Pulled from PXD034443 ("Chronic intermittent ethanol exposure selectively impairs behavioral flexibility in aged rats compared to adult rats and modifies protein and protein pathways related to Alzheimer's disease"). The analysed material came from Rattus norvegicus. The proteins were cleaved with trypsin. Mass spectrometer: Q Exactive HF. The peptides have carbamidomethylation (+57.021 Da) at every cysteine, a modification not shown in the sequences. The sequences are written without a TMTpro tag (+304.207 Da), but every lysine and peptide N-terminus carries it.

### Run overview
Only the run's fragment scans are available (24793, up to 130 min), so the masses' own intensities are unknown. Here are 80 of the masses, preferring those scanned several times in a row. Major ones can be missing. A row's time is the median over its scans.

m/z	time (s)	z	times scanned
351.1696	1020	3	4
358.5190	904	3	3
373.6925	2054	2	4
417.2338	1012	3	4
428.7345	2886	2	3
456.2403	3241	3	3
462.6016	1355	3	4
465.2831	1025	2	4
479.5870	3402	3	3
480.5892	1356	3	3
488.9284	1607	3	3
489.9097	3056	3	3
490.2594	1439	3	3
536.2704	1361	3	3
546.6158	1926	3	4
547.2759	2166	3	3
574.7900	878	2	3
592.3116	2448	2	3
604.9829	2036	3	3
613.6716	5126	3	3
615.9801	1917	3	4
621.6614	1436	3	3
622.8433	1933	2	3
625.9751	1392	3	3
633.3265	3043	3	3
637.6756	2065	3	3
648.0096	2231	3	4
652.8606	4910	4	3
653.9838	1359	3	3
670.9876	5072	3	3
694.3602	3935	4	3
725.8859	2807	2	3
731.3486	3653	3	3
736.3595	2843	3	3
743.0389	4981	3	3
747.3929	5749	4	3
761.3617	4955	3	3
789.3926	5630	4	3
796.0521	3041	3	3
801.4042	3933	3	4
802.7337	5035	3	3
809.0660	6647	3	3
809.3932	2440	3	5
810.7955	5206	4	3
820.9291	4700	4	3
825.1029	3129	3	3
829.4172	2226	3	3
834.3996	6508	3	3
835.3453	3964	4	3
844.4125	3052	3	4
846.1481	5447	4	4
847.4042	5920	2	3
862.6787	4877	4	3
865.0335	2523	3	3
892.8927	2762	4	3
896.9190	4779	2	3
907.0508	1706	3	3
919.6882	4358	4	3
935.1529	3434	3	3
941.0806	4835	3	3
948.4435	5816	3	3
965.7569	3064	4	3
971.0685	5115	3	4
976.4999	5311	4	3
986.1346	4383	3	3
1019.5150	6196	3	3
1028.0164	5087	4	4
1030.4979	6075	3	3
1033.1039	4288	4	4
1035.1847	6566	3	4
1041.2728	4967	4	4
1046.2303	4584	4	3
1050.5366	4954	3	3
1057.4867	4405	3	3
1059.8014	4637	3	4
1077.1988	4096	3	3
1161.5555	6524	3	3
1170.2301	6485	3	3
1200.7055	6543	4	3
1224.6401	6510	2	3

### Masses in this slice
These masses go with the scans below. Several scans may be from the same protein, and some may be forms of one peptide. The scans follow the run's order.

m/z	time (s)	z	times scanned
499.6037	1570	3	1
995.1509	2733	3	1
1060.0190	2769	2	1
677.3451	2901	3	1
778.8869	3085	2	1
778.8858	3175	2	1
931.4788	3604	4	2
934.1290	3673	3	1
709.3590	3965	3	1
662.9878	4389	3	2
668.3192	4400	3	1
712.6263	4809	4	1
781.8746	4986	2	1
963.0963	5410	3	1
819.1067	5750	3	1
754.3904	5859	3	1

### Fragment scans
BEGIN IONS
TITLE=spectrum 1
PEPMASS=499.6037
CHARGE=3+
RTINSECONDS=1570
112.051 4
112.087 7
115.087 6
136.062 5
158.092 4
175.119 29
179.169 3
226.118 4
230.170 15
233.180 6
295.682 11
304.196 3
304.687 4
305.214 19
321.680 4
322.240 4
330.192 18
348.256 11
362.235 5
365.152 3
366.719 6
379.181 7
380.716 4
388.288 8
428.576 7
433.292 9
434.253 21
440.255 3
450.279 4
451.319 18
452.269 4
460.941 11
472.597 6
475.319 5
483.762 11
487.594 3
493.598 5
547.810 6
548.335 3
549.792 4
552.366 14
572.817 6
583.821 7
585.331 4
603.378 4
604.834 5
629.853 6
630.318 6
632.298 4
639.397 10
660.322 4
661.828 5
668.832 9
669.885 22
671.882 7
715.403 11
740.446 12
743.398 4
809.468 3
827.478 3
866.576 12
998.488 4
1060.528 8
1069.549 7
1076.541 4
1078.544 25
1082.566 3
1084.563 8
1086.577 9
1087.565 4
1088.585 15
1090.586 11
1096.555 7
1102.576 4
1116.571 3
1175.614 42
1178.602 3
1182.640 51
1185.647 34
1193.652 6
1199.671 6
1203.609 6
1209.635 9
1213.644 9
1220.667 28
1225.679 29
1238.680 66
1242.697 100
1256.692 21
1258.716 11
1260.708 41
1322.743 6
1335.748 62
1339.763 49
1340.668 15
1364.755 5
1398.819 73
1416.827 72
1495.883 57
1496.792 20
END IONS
Assigned peaks: 451.319 = y1 | 552.366 = y2 | 639.397 = y3 | 740.446 = y4 | 434.253 = b1 | 295.682 = b2++ | 379.181 = b3++ | 809.468 = y5-H3PO4 | 330.192 = b3-H3PO4++ | 380.716 = b4-H3PO4++ | 493.598 = prec-H2O+++ | 1496.792 = prec | 112.087 = immonium R-NH3 | 305.214 = cleaved tag
Best match: ERS(ph)TSTK (0.90)
From: Splicing regulatory glutamine/lysine-rich protein 1 (Srek1, Q9JKL7)

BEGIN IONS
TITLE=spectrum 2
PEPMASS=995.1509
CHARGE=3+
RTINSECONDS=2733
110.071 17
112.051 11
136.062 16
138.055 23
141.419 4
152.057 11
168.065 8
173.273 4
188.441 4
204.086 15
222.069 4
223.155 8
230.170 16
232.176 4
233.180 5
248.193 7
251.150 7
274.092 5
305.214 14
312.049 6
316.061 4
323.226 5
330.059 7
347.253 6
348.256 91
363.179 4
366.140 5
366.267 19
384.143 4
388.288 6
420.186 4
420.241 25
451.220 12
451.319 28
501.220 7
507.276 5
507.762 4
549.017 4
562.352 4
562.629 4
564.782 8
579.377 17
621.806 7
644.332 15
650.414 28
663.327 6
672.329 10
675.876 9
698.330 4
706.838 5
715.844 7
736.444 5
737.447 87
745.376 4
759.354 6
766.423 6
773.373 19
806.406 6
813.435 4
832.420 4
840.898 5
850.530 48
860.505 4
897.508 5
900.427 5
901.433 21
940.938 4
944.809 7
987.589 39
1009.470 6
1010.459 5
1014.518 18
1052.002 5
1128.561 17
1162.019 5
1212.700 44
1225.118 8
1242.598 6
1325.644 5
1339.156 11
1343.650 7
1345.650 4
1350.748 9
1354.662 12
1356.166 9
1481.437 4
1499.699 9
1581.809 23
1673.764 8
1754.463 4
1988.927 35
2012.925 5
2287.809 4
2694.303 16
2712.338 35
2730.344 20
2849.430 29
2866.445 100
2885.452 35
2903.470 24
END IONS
Assigned peaks: 451.319 = y1 | 579.377 = y2 | 650.414 = y3 | 737.447 = y4 | 850.530 = y5 | 987.589 = y6 | 1212.700 = y8 | 420.241 = b1 | 507.276 = b2 | 644.332 = b3 | 773.373 = b4 | 901.433 = b5 | 451.220 = b5++ | 1014.518 = b6 | 507.762 = b6++ | 1128.561 = b7 | 564.782 = b7++ | 1242.598 = b8 | 621.806 = b8++ | 1343.650 = b9 | 672.329 = b9++ | 715.844 = b10++ | 759.354 = b11++ | 562.352 = y2-NH3 | 1325.644 = b9-H2O | 663.327 = b9-H2O++ | 706.838 = b10-H2O++ | 1499.699 = b11-H2O | 1673.764 = b13-H3PO4 | 745.376 = a4 | 363.179 = internal-PQH | 110.071 = immonium H | 305.214 = cleaved tag
Best match: DSHEQLNNTSSSS(ph)PQHLSAQK (0.85); alternatively DSHEQLNNTSSS(ph)SPQHLSAQK (0.05)
Positional isomers that this scan does not fully resolve.
From: Potassium voltage-gated channel subfamily B member 2 (Kcnb2, Q63099)

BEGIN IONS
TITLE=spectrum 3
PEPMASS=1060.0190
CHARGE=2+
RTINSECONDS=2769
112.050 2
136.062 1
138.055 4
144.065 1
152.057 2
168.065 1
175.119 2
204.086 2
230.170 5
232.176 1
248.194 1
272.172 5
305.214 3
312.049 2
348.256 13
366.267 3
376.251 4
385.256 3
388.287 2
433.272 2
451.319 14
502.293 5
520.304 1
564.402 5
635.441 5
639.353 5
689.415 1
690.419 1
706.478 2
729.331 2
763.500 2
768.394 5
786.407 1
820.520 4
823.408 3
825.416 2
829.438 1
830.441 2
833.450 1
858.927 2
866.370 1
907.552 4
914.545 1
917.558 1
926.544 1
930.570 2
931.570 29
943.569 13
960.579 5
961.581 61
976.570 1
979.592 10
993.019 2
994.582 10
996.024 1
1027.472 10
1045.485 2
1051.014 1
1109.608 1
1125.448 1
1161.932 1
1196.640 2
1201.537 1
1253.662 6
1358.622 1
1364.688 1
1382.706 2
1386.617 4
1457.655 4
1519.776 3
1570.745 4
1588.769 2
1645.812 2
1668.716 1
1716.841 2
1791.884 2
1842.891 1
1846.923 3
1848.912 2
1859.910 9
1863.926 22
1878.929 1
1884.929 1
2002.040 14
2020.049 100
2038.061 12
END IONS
Assigned peaks: 451.319 = y1 | 564.402 = y2 | 635.441 = y3 | 706.478 = y4 | 763.500 = y5 | 820.520 = y6 | 907.552 = y7 | 994.582 = y8 | 1109.608 = y9 | 1196.640 = y10 | 1253.662 = y11 | 1382.706 = y12 | 1519.776 = y13 | 376.251 = b1 | 433.272 = b2 | 866.370 = b5 | 1125.448 = b8 | 1668.716 = b15 | 976.570 = y8-H2O | 1364.688 = y12-H2O | 1645.812 = y15-H3PO4 | 823.408 = y15-H3PO4++ | 502.293 = b3-H3PO4 | 639.353 = b4-H3PO4 | 768.394 = b5-H3PO4 | 825.416 = b6-H3PO4 | 1027.472 = b8-H3PO4 | 1201.537 = b10-H3PO4 | 1386.617 = b13-H3PO4 | 1457.655 = b14-H3PO4 | 729.331 = b14-H3PO4++ | 1570.745 = b15-H3PO4 | 348.256 = a1 | 1051.014 = prec-H2O++ | 305.214 = cleaved tag
Best match: AGS(ph)HEGSDSSGGAALK (0.99)
From: 3',5'-cyclic-AMP phosphodiesterase 4D (Pde4d, P14270)

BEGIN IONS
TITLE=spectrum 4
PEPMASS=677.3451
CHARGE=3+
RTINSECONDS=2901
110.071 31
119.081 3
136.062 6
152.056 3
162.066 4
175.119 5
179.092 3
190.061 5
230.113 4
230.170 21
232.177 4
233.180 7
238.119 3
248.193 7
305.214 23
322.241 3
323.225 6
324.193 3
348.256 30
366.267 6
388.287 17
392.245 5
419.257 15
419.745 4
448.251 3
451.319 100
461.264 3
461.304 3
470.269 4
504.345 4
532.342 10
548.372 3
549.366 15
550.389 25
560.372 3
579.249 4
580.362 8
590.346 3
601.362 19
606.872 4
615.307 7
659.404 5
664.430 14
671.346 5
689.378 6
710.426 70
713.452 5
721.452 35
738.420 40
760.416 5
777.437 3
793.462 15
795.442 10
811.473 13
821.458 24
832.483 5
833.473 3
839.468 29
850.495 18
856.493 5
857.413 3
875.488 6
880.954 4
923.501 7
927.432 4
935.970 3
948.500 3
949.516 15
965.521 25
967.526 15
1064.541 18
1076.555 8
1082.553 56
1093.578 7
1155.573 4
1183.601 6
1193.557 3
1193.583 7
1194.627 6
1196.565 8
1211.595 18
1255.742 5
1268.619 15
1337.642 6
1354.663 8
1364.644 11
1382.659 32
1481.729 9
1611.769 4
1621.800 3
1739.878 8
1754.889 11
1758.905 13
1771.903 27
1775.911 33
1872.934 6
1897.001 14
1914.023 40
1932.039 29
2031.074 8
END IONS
Assigned peaks: 451.319 = y1 | 550.389 = y2 | 664.430 = y3 | 721.452 = y4 | 850.495 = y5 | 965.521 = y6 | 1093.578 = y7 | 1194.627 = y8 | 1611.769 = y11 | 419.257 = b1 | 532.342 = b2 | 832.483 = y5-H2O | 833.473 = y5-NH3 | 948.500 = y6-NH3 | 1076.555 = y7-NH3 | 601.362 = b3-H3PO4 | 738.420 = b4-H3PO4 | 839.468 = b5-H3PO4 | 967.526 = b6-H3PO4 | 1082.553 = b7-H3PO4 | 1211.595 = b8-H3PO4 | 1268.619 = b9-H3PO4 | 1382.659 = b10-H3PO4 | 1481.729 = b11-H3PO4 | 504.345 = a2 | 671.346 = prec-H2O+++ | 230.113 = internal-TQ | 110.071 = immonium H | 305.214 = cleaved tag
Best match: NLS(ph)HTQDEGNVK (0.99)
From: Uveal autoantigen with coiled-coil domains and ankyrin repeats (Uaca, A6J551)

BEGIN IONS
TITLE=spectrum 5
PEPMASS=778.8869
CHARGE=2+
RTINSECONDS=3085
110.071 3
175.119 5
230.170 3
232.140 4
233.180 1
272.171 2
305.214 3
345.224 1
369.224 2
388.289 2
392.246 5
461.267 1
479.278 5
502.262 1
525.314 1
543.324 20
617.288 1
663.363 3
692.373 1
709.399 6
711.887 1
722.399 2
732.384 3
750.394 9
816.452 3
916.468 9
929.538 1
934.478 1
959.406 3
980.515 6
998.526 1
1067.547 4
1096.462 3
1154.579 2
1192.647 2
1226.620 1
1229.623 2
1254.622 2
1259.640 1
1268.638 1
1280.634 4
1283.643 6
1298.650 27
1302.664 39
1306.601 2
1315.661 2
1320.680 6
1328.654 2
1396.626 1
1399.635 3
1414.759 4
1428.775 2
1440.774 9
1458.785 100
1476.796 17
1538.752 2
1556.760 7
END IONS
Assigned peaks: 175.119 = y1 | 232.140 = y2 | 345.224 = y3 | 543.324 = y5 | 392.246 = b1 | 479.278 = b2 | 663.363 = b4 | 750.394 = b5 | 525.314 = y5-H2O | 709.399 = y7-H3PO4 | 980.515 = y10-H3PO4 | 1067.547 = y11-H3PO4 | 461.267 = b2-H2O | 732.384 = b5-H2O | 916.468 = b7-H3PO4 | 722.399 = a5 | 1556.760 = prec | 305.214 = cleaved tag
Best match: SSPSSPS(ph)PTLGR (0.98)
From: Transmembrane protein 245 (Tmem245, D3ZXD8)

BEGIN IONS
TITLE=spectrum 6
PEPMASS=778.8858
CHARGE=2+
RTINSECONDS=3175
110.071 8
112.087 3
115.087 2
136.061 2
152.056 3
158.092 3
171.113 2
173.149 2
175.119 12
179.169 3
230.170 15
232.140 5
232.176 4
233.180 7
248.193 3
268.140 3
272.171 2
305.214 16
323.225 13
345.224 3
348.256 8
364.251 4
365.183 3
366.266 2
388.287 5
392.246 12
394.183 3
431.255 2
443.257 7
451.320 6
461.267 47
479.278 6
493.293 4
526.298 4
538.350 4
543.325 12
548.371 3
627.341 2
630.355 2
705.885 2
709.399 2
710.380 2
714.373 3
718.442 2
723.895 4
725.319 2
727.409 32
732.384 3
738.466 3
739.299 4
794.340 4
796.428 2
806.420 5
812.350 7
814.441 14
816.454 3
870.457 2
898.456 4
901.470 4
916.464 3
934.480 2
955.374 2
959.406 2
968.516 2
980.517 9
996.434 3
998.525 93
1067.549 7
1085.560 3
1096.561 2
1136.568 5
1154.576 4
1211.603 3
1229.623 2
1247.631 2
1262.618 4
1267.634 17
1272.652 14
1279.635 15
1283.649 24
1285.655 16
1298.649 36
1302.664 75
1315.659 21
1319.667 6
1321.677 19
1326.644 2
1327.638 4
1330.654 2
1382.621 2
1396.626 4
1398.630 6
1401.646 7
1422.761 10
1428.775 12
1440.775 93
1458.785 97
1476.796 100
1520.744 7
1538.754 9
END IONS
Same precursor as scan 5. A modification may sit on another residue here, which would move the fragments between the two sites. Recurring here: scan 5's b1, y1, y2, y3 and y5.
Assigned peaks: 175.119 = y1 | 232.140 = y2 | 345.224 = y3 | 543.325 = y5 | 630.355 = y6 | 727.409 = y7 | 814.441 = y8 | 901.470 = y9 | 998.525 = y10 | 392.246 = b1 | 158.092 = y1-NH3 | 526.298 = y5-NH3 | 709.399 = y7-H2O | 710.380 = y7-NH3 | 796.428 = y8-H2O | 980.517 = y10-H2O | 1067.549 = y11-H3PO4 | 461.267 = b2-H3PO4 | 725.319 = b4-H2O | 732.384 = b5-H3PO4 | 812.350 = b5-H2O | 916.464 = b7-H3PO4 | 996.434 = b7-H2O | 364.251 = a1 | 112.087 = immonium R-NH3 | 305.214 = cleaved tag
Best match: SS(ph)PSSPSPTLGR (0.99)
From: Transmembrane protein 245 (Tmem245, D3ZXD8)

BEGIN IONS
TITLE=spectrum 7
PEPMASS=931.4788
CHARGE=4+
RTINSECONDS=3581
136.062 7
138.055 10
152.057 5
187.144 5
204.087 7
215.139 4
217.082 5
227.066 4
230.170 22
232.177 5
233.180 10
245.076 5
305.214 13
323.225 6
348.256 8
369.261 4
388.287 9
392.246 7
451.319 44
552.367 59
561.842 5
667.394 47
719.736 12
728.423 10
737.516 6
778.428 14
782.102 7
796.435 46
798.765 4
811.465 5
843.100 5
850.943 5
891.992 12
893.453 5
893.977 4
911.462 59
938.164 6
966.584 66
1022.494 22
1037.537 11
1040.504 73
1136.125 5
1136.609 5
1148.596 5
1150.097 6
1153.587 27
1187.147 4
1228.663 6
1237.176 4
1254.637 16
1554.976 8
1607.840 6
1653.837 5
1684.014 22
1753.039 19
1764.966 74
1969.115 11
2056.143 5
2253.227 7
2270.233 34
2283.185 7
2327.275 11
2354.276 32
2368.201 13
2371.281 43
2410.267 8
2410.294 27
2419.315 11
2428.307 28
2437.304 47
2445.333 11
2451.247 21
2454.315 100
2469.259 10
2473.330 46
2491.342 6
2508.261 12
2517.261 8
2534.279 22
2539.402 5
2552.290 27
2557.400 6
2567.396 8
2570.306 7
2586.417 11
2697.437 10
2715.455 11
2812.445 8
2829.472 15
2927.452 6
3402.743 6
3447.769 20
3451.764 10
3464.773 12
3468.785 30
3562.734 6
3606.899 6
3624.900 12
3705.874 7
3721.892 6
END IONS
Assigned peaks: 451.319 = y1 | 552.367 = y2 | 667.394 = y3 | 796.435 = y4 | 2508.261 = y17 | 1254.637 = y17++ | 2927.452 = b20 | 778.428 = y4-H2O | 2410.267 = y17-H3PO4 | 2829.472 = b20-H3PO4 | 305.214 = cleaved tag
Best match: VM(ox)REIEHLS(ph)RLY(ph)IAYQFLLAEDTK (0.30); alternatively VM(ox)REIEHLS(ph)RLYIAY(ph)QFLLAEDTK (0.20); alternatively VM(ox)REIEHLSRLY(ph)IAY(ph)QFLLAEDTK (0.05); alternatively other (0.45)
Positional isomers that this scan does not fully resolve.
From: Structural maintenance of chromosomes protein (Smc2, D4A5Q2), if the peptide is right

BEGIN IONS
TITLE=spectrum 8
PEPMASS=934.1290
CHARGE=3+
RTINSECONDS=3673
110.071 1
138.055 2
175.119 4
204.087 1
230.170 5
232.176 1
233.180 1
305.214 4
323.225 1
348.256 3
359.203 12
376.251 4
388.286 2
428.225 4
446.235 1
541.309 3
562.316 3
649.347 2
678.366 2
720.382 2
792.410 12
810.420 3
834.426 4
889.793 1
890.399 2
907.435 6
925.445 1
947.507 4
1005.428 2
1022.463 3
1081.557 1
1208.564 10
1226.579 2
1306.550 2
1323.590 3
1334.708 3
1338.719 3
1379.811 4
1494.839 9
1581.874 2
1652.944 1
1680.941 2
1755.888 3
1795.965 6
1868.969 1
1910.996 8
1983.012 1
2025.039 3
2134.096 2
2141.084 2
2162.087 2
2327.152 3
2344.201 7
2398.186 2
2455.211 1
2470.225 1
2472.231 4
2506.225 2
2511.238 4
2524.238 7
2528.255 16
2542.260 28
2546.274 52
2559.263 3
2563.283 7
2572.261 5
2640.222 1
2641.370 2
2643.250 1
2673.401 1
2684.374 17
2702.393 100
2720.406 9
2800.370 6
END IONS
Assigned peaks: 175.119 = y1 | 359.203 = y3 | 1306.550 = y11 | 376.251 = b1 | 562.316 = b3 | 649.347 = b4 | 720.382 = b5 | 834.426 = b6 | 947.507 = b7 | 1379.811 = b8 | 1494.839 = b9 | 1581.874 = b10 | 1680.941 = b11 | 1795.965 = b12 | 1910.996 = b13 | 2025.039 = b14 | 2162.087 = b15 | 1081.557 = b15++ | 428.225 = y4-H3PO4 | 541.309 = y5-H3PO4 | 678.366 = y6-H3PO4 | 792.410 = y7-H3PO4 | 907.435 = y8-H3PO4 | 1022.463 = y9-H3PO4 | 1208.564 = y11-H3PO4 | 1323.590 = y12-H3PO4 | 1755.888 = y13-H3PO4 | 1868.969 = y14-H3PO4 | 1983.012 = y15-H3PO4 | 2141.084 = y17-H3PO4 | 2327.152 = y19-H3PO4 | 2344.201 = b17-H3PO4 | 348.256 = a1 | 1652.944 = a11 | 2134.096 = a15 | 2800.370 = prec | 110.071 = immonium H | 305.214 = cleaved tag
Best match: AGESANIKDSVDDNHLS(ph)PSR (0.99)
From: Potassium voltage-gated channel subfamily B member 2 (Kcnb2, Q63099)

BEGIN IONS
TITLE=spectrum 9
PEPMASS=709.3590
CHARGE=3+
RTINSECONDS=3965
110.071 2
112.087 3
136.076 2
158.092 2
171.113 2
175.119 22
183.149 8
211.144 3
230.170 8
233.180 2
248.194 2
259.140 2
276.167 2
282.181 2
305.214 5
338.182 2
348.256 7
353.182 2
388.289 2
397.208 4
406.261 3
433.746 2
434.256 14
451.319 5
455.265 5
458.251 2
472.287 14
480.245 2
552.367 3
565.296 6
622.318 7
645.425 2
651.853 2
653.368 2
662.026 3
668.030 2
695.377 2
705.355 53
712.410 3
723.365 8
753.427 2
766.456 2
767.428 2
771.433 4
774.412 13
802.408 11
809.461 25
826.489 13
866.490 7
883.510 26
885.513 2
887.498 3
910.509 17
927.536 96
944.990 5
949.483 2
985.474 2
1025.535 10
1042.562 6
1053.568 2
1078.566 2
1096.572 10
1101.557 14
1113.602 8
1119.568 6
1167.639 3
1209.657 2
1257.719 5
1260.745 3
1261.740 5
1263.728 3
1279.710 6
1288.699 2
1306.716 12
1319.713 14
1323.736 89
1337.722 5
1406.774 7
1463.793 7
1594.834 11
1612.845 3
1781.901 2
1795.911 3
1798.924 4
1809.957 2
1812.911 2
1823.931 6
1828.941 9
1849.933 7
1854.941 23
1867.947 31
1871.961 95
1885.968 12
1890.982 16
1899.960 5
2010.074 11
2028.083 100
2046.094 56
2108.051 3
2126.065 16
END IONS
Assigned peaks: 175.119 = y1 | 276.167 = y2 | 472.287 = y4 | 826.489 = y7 | 927.536 = y8 | 1042.562 = y9 | 1113.602 = y10 | 1323.736 = y12 | 434.256 = b1 | 565.296 = b2 | 622.318 = b3 | 158.092 = y1-NH3 | 259.140 = y2-NH3 | 455.265 = y4-NH3 | 712.410 = y6-NH3 | 809.461 = y7-NH3 | 910.509 = y8-NH3 | 1025.535 = y9-NH3 | 1096.572 = y10-NH3 | 1209.657 = y11-NH3 | 1306.716 = y12-NH3 | 653.368 = y12-H2O++ | 1406.774 = y13-H3PO4 | 1463.793 = y14-H3PO4 | 1594.834 = y15-H3PO4 | 705.355 = b4-H3PO4 | 802.408 = b5-H3PO4 | 1101.557 = b8-H3PO4 | 406.261 = a1 | 2126.065 = prec | 183.149 = internal-PL-CO | 211.144 = internal-PL | 282.181 = internal-PLA | 397.208 = internal-PLAD | 112.087 = immonium R-NH3 | 305.214 = cleaved tag
Best match: EMGT(ph)PLADTPTRPVTR (0.99)
From: Dihydropyrimidinase-related protein 5 (Dpysl5, Q9JHU0)

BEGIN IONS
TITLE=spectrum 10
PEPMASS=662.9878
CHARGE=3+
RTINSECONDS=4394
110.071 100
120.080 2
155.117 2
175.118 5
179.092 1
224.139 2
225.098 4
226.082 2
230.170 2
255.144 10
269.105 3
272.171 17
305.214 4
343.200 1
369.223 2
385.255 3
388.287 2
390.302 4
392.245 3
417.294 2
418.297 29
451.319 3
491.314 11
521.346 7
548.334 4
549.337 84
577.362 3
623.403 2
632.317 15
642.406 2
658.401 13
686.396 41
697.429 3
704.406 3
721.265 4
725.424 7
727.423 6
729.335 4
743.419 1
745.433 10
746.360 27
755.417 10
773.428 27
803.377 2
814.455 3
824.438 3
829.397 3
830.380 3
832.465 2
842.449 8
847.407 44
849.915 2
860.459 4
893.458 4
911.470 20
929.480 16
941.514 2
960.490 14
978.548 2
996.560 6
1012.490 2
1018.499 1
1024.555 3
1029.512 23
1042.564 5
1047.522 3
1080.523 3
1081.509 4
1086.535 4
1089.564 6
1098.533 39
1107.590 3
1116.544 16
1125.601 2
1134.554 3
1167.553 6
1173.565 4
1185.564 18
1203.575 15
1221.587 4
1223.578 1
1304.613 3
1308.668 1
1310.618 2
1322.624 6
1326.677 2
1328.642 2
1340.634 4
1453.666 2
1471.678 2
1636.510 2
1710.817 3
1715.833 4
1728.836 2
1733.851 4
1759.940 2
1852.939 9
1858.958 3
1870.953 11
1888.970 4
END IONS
Assigned peaks: 175.118 = y1 | 272.171 = y2 | 385.255 = y3 | 632.317 = y5 | 746.360 = y6 | 847.407 = y7 | 960.490 = y8 | 418.297 = b1 | 549.337 = b2 | 686.396 = b3 | 773.428 = b4 | 860.459 = b5 | 255.144 = y2-NH3 | 729.335 = y6-NH3 | 829.397 = y7-H2O | 830.380 = y7-NH3 | 1029.512 = y9-H3PO4 | 1116.544 = y10-H3PO4 | 1203.575 = y11-H3PO4 | 1340.634 = y12-H3PO4 | 1471.678 = y13-H3PO4 | 755.417 = b4-H2O | 842.449 = b5-H2O | 929.480 = b6-H3PO4 | 1042.564 = b7-H3PO4 | 1223.578 = b8-H2O | 390.302 = a1 | 521.346 = a2 | 658.401 = a3 | 745.433 = a4 | 832.465 = a5 | 225.098 = internal-HS | 269.105 = internal-MH | 110.071 = immonium H | 305.214 = cleaved tag
Best match: LMHSSS(ph)LTNSCIPR (0.90); alternatively LMHSS(ph)SLTNSCIPR (0.10)
Positional isomers that this scan does not fully resolve.
From: 3',5'-cyclic-AMP phosphodiesterase 4D (Pde4d, P14270)

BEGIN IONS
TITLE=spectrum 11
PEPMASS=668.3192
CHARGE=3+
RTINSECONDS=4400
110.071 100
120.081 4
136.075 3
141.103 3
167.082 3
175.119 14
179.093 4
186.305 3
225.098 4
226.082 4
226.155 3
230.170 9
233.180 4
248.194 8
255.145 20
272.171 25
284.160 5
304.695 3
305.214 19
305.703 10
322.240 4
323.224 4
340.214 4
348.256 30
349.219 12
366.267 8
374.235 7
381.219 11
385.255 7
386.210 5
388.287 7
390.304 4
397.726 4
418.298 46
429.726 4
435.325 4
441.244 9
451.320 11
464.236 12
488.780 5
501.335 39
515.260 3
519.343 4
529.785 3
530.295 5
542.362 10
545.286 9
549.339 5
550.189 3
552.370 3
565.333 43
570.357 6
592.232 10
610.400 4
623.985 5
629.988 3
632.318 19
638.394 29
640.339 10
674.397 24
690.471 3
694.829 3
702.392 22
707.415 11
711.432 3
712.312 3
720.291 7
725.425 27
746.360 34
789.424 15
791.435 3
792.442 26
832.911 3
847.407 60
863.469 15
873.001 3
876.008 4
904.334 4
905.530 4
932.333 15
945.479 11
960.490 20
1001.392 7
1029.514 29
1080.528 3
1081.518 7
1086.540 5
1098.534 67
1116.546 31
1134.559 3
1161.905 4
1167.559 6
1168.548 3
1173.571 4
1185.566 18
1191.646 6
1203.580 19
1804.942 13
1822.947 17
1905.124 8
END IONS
Against scan 10, this peptide measures about 15.99 Da heavier. Shared peaks include that scan's b1, y1, y2, y3, y5, y6, y7 and y8. Shifted by that mass: scan 10's b2 to 565.333, b3 to 702.392, b4 to 789.424.
Assigned peaks: 175.119 = y1 | 272.171 = y2 | 385.255 = y3 | 545.286 = y4 | 632.318 = y5 | 746.360 = y6 | 847.407 = y7 | 960.490 = y8 | 418.298 = b1 | 565.333 = b2 | 702.392 = b3 | 789.424 = b4 | 255.145 = y2-NH3 | 1029.514 = y9-H3PO4 | 515.260 = y9-H3PO4++ | 1116.546 = y10-H3PO4 | 1203.580 = y11-H3PO4 | 501.335 = b2-CH4SO | 638.394 = b3-CH4SO | 725.425 = b4-CH4SO | 386.210 = b4-H2O++ | 429.726 = b5-H2O++ | 945.479 = b6-H3PO4 | 529.785 = b7-H3PO4++ | 390.304 = a1 | 674.397 = a3 | 225.098 = internal-HS | 110.071 = immonium H | 305.214 = cleaved tag
Best match: LM(ox)HSSS(ph)LTNSCIPR (0.75); alternatively LM(ox)HSS(ph)SLTNSCIPR (0.20); alternatively LM(ox)HS(ph)SSLTNSCIPR (0.05)
Positional isomers that this scan does not fully resolve.
From: 3',5'-cyclic-AMP phosphodiesterase 4D (Pde4d, P14270)

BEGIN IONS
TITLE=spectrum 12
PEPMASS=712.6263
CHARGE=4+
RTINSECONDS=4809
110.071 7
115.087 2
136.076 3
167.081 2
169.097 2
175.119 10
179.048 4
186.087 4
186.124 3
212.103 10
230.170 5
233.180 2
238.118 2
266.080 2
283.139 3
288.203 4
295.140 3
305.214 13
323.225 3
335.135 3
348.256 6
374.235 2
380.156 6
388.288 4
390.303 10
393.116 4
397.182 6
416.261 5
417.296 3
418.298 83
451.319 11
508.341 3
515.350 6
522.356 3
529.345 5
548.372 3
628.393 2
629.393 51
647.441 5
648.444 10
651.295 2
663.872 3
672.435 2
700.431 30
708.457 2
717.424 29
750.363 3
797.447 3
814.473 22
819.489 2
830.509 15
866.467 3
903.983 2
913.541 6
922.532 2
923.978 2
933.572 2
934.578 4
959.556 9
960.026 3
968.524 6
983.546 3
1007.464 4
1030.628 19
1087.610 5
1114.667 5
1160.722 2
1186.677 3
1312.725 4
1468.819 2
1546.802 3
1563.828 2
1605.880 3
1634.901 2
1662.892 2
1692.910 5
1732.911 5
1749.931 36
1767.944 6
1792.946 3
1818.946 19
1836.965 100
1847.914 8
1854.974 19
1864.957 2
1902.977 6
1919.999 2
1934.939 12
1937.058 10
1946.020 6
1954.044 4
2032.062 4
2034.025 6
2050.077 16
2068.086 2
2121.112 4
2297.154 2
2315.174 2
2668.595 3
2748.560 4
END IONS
Assigned peaks: 175.119 = y1 | 288.203 = y2 | 416.261 = y3 | 529.345 = y4 | 717.424 = y6 | 830.509 = y7 | 959.556 = y8 | 1087.610 = y9 | 1186.677 = y10 | 1847.914 = y16 | 1934.939 = y17 | 2034.025 = y18 | 418.298 = b1 | 515.350 = b2 | 629.393 = b3 | 700.431 = b4 | 814.473 = b5 | 913.541 = b6 | 1312.725 = y12-H3PO4 | 1468.819 = y13-H3PO4 | 1605.880 = y14-H3PO4 | 1692.910 = y15-H3PO4 | 1749.931 = y16-H3PO4 | 1836.965 = y17-H3PO4 | 968.524 = y18-H3PO4++ | 2050.077 = y19-H3PO4 | 2121.112 = y20-H3PO4 | 797.447 = b5-NH3 | 983.546 = b7-NH3 | 1563.828 = b13-H3PO4 | 1662.892 = b14-H3PO4 | 1919.999 = b16-H3PO4 | 390.303 = a1 | 672.435 = a4 | 186.087 = internal-NA | 212.103 = internal-PN | 283.139 = internal-PNA | 397.182 = internal-PNAN | 110.071 = immonium H | 305.214 = cleaved tag
Best match: IPNANVSGSHRGS(ph)VQELSTIQIR (0.90); alternatively IPNANVSGS(ph)HRGSVQELSTIQIR (0.05)
Positional isomers that this scan does not fully resolve.
From: A-type voltage-gated potassium channel KCND2 (Kcnd2, Q63881)

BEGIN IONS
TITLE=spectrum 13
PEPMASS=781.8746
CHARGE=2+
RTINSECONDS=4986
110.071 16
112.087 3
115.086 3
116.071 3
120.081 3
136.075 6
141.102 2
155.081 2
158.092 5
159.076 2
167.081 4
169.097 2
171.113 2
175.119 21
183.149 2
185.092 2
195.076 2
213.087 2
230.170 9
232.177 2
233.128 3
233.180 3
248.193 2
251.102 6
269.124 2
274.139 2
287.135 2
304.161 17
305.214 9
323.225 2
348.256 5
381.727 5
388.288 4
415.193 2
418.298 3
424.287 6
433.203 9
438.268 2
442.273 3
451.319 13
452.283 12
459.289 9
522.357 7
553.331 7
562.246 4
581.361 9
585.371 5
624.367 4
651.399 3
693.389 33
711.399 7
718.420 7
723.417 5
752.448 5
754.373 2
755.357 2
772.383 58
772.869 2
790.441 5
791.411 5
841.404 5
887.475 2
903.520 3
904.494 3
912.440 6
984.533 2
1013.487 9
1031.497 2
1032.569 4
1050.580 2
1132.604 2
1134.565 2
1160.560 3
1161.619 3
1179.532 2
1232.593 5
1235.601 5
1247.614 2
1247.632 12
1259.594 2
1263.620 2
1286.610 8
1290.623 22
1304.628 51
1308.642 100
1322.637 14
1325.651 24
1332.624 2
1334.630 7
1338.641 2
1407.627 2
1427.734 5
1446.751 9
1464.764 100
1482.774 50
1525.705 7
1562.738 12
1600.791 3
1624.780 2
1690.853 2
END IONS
Assigned peaks: 175.119 = y1 | 304.161 = y2 | 433.203 = y3 | 562.246 = y4 | 772.383 = y6 | 452.283 = b1 | 553.331 = b2 | 624.367 = b3 | 1259.594 = b8 | 158.092 = y1-NH3 | 287.135 = y2-NH3 | 415.193 = y3-H2O | 754.373 = y6-H2O | 755.357 = y6-NH3 | 841.404 = y7-H3PO4 | 912.440 = y8-H3PO4 | 1013.487 = y9-H3PO4 | 693.389 = b4-H3PO4 | 790.441 = b5-H3PO4 | 903.520 = b6-H3PO4 | 1032.569 = b7-H3PO4 | 1161.619 = b8-H3PO4 | 424.287 = a1 | 772.869 = prec-H2O++ | 1562.738 = prec | 112.087 = immonium R-NH3 | 120.081 = immonium F | 305.214 = cleaved tag
Best match: FTAS(ph)PLEEER (0.99)
From: Biliverdin reductase A (Blvra, P46844)

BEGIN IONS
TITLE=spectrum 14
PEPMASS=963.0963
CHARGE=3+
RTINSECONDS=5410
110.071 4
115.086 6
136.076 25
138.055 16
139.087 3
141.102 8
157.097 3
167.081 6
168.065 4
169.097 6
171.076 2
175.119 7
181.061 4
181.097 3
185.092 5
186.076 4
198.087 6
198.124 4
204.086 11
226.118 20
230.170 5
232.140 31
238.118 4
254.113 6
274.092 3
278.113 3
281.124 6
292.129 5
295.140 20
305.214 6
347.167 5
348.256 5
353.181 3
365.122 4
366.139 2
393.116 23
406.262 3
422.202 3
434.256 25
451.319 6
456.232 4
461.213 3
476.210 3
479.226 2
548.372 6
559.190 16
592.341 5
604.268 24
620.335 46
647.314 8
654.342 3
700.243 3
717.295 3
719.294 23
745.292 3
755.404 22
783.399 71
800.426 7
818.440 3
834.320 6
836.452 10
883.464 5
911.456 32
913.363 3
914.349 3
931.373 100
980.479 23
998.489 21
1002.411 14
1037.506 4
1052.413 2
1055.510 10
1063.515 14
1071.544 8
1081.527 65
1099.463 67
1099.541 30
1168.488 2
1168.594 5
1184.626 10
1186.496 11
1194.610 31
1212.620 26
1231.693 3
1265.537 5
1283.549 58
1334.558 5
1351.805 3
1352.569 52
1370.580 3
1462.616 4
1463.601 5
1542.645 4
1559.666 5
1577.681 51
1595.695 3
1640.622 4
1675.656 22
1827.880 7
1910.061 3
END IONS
Assigned peaks: 175.119 = y1 | 232.140 = y2 | 347.167 = y3 | 476.210 = y4 | 604.268 = y5 | 719.294 = y6 | 834.320 = y7 | 931.373 = y8 | 1002.411 = y9 | 1099.463 = y10 | 1186.496 = y11 | 1283.549 = y12 | 1675.656 = y15 | 434.256 = b1 | 620.335 = b2 | 783.399 = b3 | 911.456 = b4 | 998.489 = b5 | 1099.541 = b6 | 1212.620 = b7 | 913.363 = y8-H2O | 914.349 = y8-NH3 | 1168.488 = y11-H2O | 1265.537 = y12-H2O | 1352.569 = y13-H3PO4 | 1577.681 = y15-H3PO4 | 980.479 = b5-H2O | 1081.527 = b6-H2O | 1194.610 = b7-H2O | 406.262 = a1 | 592.341 = a2 | 755.404 = a3 | 883.464 = a4 | 1071.544 = a6 | 1184.626 = a7 | 141.102 = internal-PA-CO | 157.097 = internal-PS-CO | 167.081 = internal-PS-H2O | 169.097 = internal-PA | 185.092 = internal-PS | 198.124 = internal-PQ-CO | 226.118 = internal-PQ | 292.129 = internal-YQ | 353.181 = internal-PSPA | 393.116 = internal-PQS(ph) | 700.243 = internal-PDDQED | 136.076 = immonium Y | 305.214 = cleaved tag
Best match: EWYQSTIPQS(ph)PSPAPDDQEDGR (0.99)
From: 3',5'-cyclic-AMP phosphodiesterase 4D (Pde4d, P14270)

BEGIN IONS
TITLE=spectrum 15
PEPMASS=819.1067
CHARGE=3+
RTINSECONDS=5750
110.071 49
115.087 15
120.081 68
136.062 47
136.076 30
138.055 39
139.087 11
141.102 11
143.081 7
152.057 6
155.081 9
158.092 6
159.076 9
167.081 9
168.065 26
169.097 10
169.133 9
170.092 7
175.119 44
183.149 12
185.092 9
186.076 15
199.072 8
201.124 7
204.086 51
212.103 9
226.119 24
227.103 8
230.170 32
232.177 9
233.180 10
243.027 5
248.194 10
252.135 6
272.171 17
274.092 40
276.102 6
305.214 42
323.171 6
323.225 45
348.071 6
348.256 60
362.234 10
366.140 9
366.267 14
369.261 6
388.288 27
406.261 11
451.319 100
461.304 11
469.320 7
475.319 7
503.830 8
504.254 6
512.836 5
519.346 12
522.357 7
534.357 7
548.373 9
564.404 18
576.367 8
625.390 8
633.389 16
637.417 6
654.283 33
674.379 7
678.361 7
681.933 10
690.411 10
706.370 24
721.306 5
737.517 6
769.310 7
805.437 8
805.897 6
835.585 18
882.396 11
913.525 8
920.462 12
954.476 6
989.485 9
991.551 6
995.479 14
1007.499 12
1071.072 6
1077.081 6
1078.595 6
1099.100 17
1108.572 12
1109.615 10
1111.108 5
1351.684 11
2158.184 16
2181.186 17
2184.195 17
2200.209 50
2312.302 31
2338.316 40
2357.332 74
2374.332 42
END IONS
Assigned peaks: 175.119 = y1 | 654.283 = y5 | 769.310 = y6 | 882.396 = y7 | 995.479 = y8 | 1108.572 = y9 | 1351.684 = y12 | 737.517 = b1 | 369.261 = b1++ | 469.320 = b3++ | 674.379 = b7++ | 158.092 = y1-NH3 | 503.830 = b4-H3PO4++ | 625.390 = b7-H3PO4++ | 681.933 = b8-H3PO4++ | 136.076 = immonium Y | 305.214 = cleaved tag
Best match: KVTS(ph)SGVLLLDNYSDR (0.80); alternatively KVTSS(ph)GVLLLDNYSDR (0.05); alternatively other (0.15)
Positional isomers that this scan does not fully resolve.
From: 3',5'-cyclic-AMP phosphodiesterase 4D (Pde4d, P14270) (or a close relative)

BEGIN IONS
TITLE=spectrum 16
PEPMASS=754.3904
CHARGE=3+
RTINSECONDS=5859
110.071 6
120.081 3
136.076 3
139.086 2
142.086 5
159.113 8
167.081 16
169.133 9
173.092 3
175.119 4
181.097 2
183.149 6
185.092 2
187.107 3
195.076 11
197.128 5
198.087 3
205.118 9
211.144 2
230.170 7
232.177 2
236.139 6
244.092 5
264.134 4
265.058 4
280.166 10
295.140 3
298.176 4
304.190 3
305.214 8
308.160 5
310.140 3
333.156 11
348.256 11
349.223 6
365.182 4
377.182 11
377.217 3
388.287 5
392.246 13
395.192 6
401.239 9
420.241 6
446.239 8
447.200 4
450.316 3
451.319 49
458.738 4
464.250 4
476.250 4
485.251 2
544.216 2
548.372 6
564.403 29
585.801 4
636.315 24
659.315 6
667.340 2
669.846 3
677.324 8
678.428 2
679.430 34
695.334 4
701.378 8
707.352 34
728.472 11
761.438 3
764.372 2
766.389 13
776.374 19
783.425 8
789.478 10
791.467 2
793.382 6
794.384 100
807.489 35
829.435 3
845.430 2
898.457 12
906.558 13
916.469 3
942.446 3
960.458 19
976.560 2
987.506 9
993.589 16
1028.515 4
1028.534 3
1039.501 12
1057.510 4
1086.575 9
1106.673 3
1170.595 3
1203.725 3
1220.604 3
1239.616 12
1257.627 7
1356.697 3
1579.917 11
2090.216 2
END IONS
Assigned peaks: 451.319 = y1 | 564.403 = y2 | 679.430 = y3 | 807.489 = y4 | 906.558 = y5 | 993.589 = y6 | 1106.673 = y7 | 1203.725 = y8 | 420.241 = b1 | 636.315 = b3 | 707.352 = b4 | 794.384 = b5 | 789.478 = y4-H2O | 976.560 = y6-NH3 | 776.374 = b5-H2O | 960.458 = b7-H3PO4 | 1057.510 = b8-H3PO4 | 1170.595 = b9-H3PO4 | 1257.627 = b10-H3PO4 | 1356.697 = b11-H3PO4 | 392.246 = a1 | 766.389 = a5 | 159.113 = internal-SV-CO | 167.081 = internal-SP-H2O | 183.149 = internal-PL-CO | 185.092 = internal-SP | 187.107 = internal-SV | 211.144 = internal-PL | 244.092 = internal-QD | 265.058 = internal-PS(ph) | 280.166 = internal-PLS-H2O | 298.176 = internal-PLS | 305.214 = cleaved tag
Best match: DTDASPS(ph)PLSVQDLK (0.98)
From: SURP and G-patch domain-containing protein 1 (Sugp1, Q68FU8)

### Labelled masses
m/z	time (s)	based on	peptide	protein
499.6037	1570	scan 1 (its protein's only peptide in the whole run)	ERS(ph)TSTK	Srek1 (rests on one peptide)
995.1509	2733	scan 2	DSHEQLNNTSSSS(ph)PQHLSAQK (site uncertain)	Kcnb2
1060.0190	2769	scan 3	AGS(ph)HEGSDSSGGAALK	Pde4d
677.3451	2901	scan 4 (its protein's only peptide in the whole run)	NLS(ph)HTQDEGNVK	Uaca (rests on one peptide)
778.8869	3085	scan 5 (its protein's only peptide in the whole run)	SSPSSPS(ph)PTLGR	Tmem245 (rests on one peptide)
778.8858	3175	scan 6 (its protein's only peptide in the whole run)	SS(ph)PSSPSPTLGR	Tmem245 (rests on one peptide)
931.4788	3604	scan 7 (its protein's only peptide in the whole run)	VM(ox)REIEHLS(ph)RLY(ph)IAYQFLLAEDTK (only a guess)	Smc2, if the peptide is right (rests on one peptide)
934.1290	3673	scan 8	AGESANIKDSVDDNHLS(ph)PSR	Kcnb2
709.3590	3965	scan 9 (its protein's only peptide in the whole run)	EMGT(ph)PLADTPTRPVTR	Dpysl5 (rests on one peptide)
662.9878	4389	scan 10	LMHSSS(ph)LTNSCIPR (site uncertain)	Pde4d
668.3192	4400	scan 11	LM(ox)HSSS(ph)LTNSCIPR (site uncertain)	Pde4d
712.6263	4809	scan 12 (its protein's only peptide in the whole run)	IPNANVSGSHRGS(ph)VQELSTIQIR (site uncertain)	Kcnd2 (rests on one peptide)
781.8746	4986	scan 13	FTAS(ph)PLEEER	Blvra
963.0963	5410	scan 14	EWYQSTIPQS(ph)PSPAPDDQEDGR	Pde4d
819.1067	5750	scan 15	KVTS(ph)SGVLLLDNYSDR (site uncertain)	Pde4d (or a close relative)
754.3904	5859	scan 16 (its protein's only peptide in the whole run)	DTDASPS(ph)PLSVQDLK	Sugp1 (rests on one peptide)

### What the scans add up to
- Scans 2 and 8: 2 peptides of Potassium voltage-gated channel subfamily B member 2 (Kcnb2, Q63099). These scans cover residues 472-491 and 519-539 of its 907 residues.
- Scans 3, 10, 11, 14 and 15: 4 peptides of 3',5'-cyclic-AMP phosphodiesterase 4D (Pde4d, P14270). These scans cover residues 12-27, 365-378, 588-603 and 701-722 of its 803 residues. 1 of the peptides could also come from a close relative.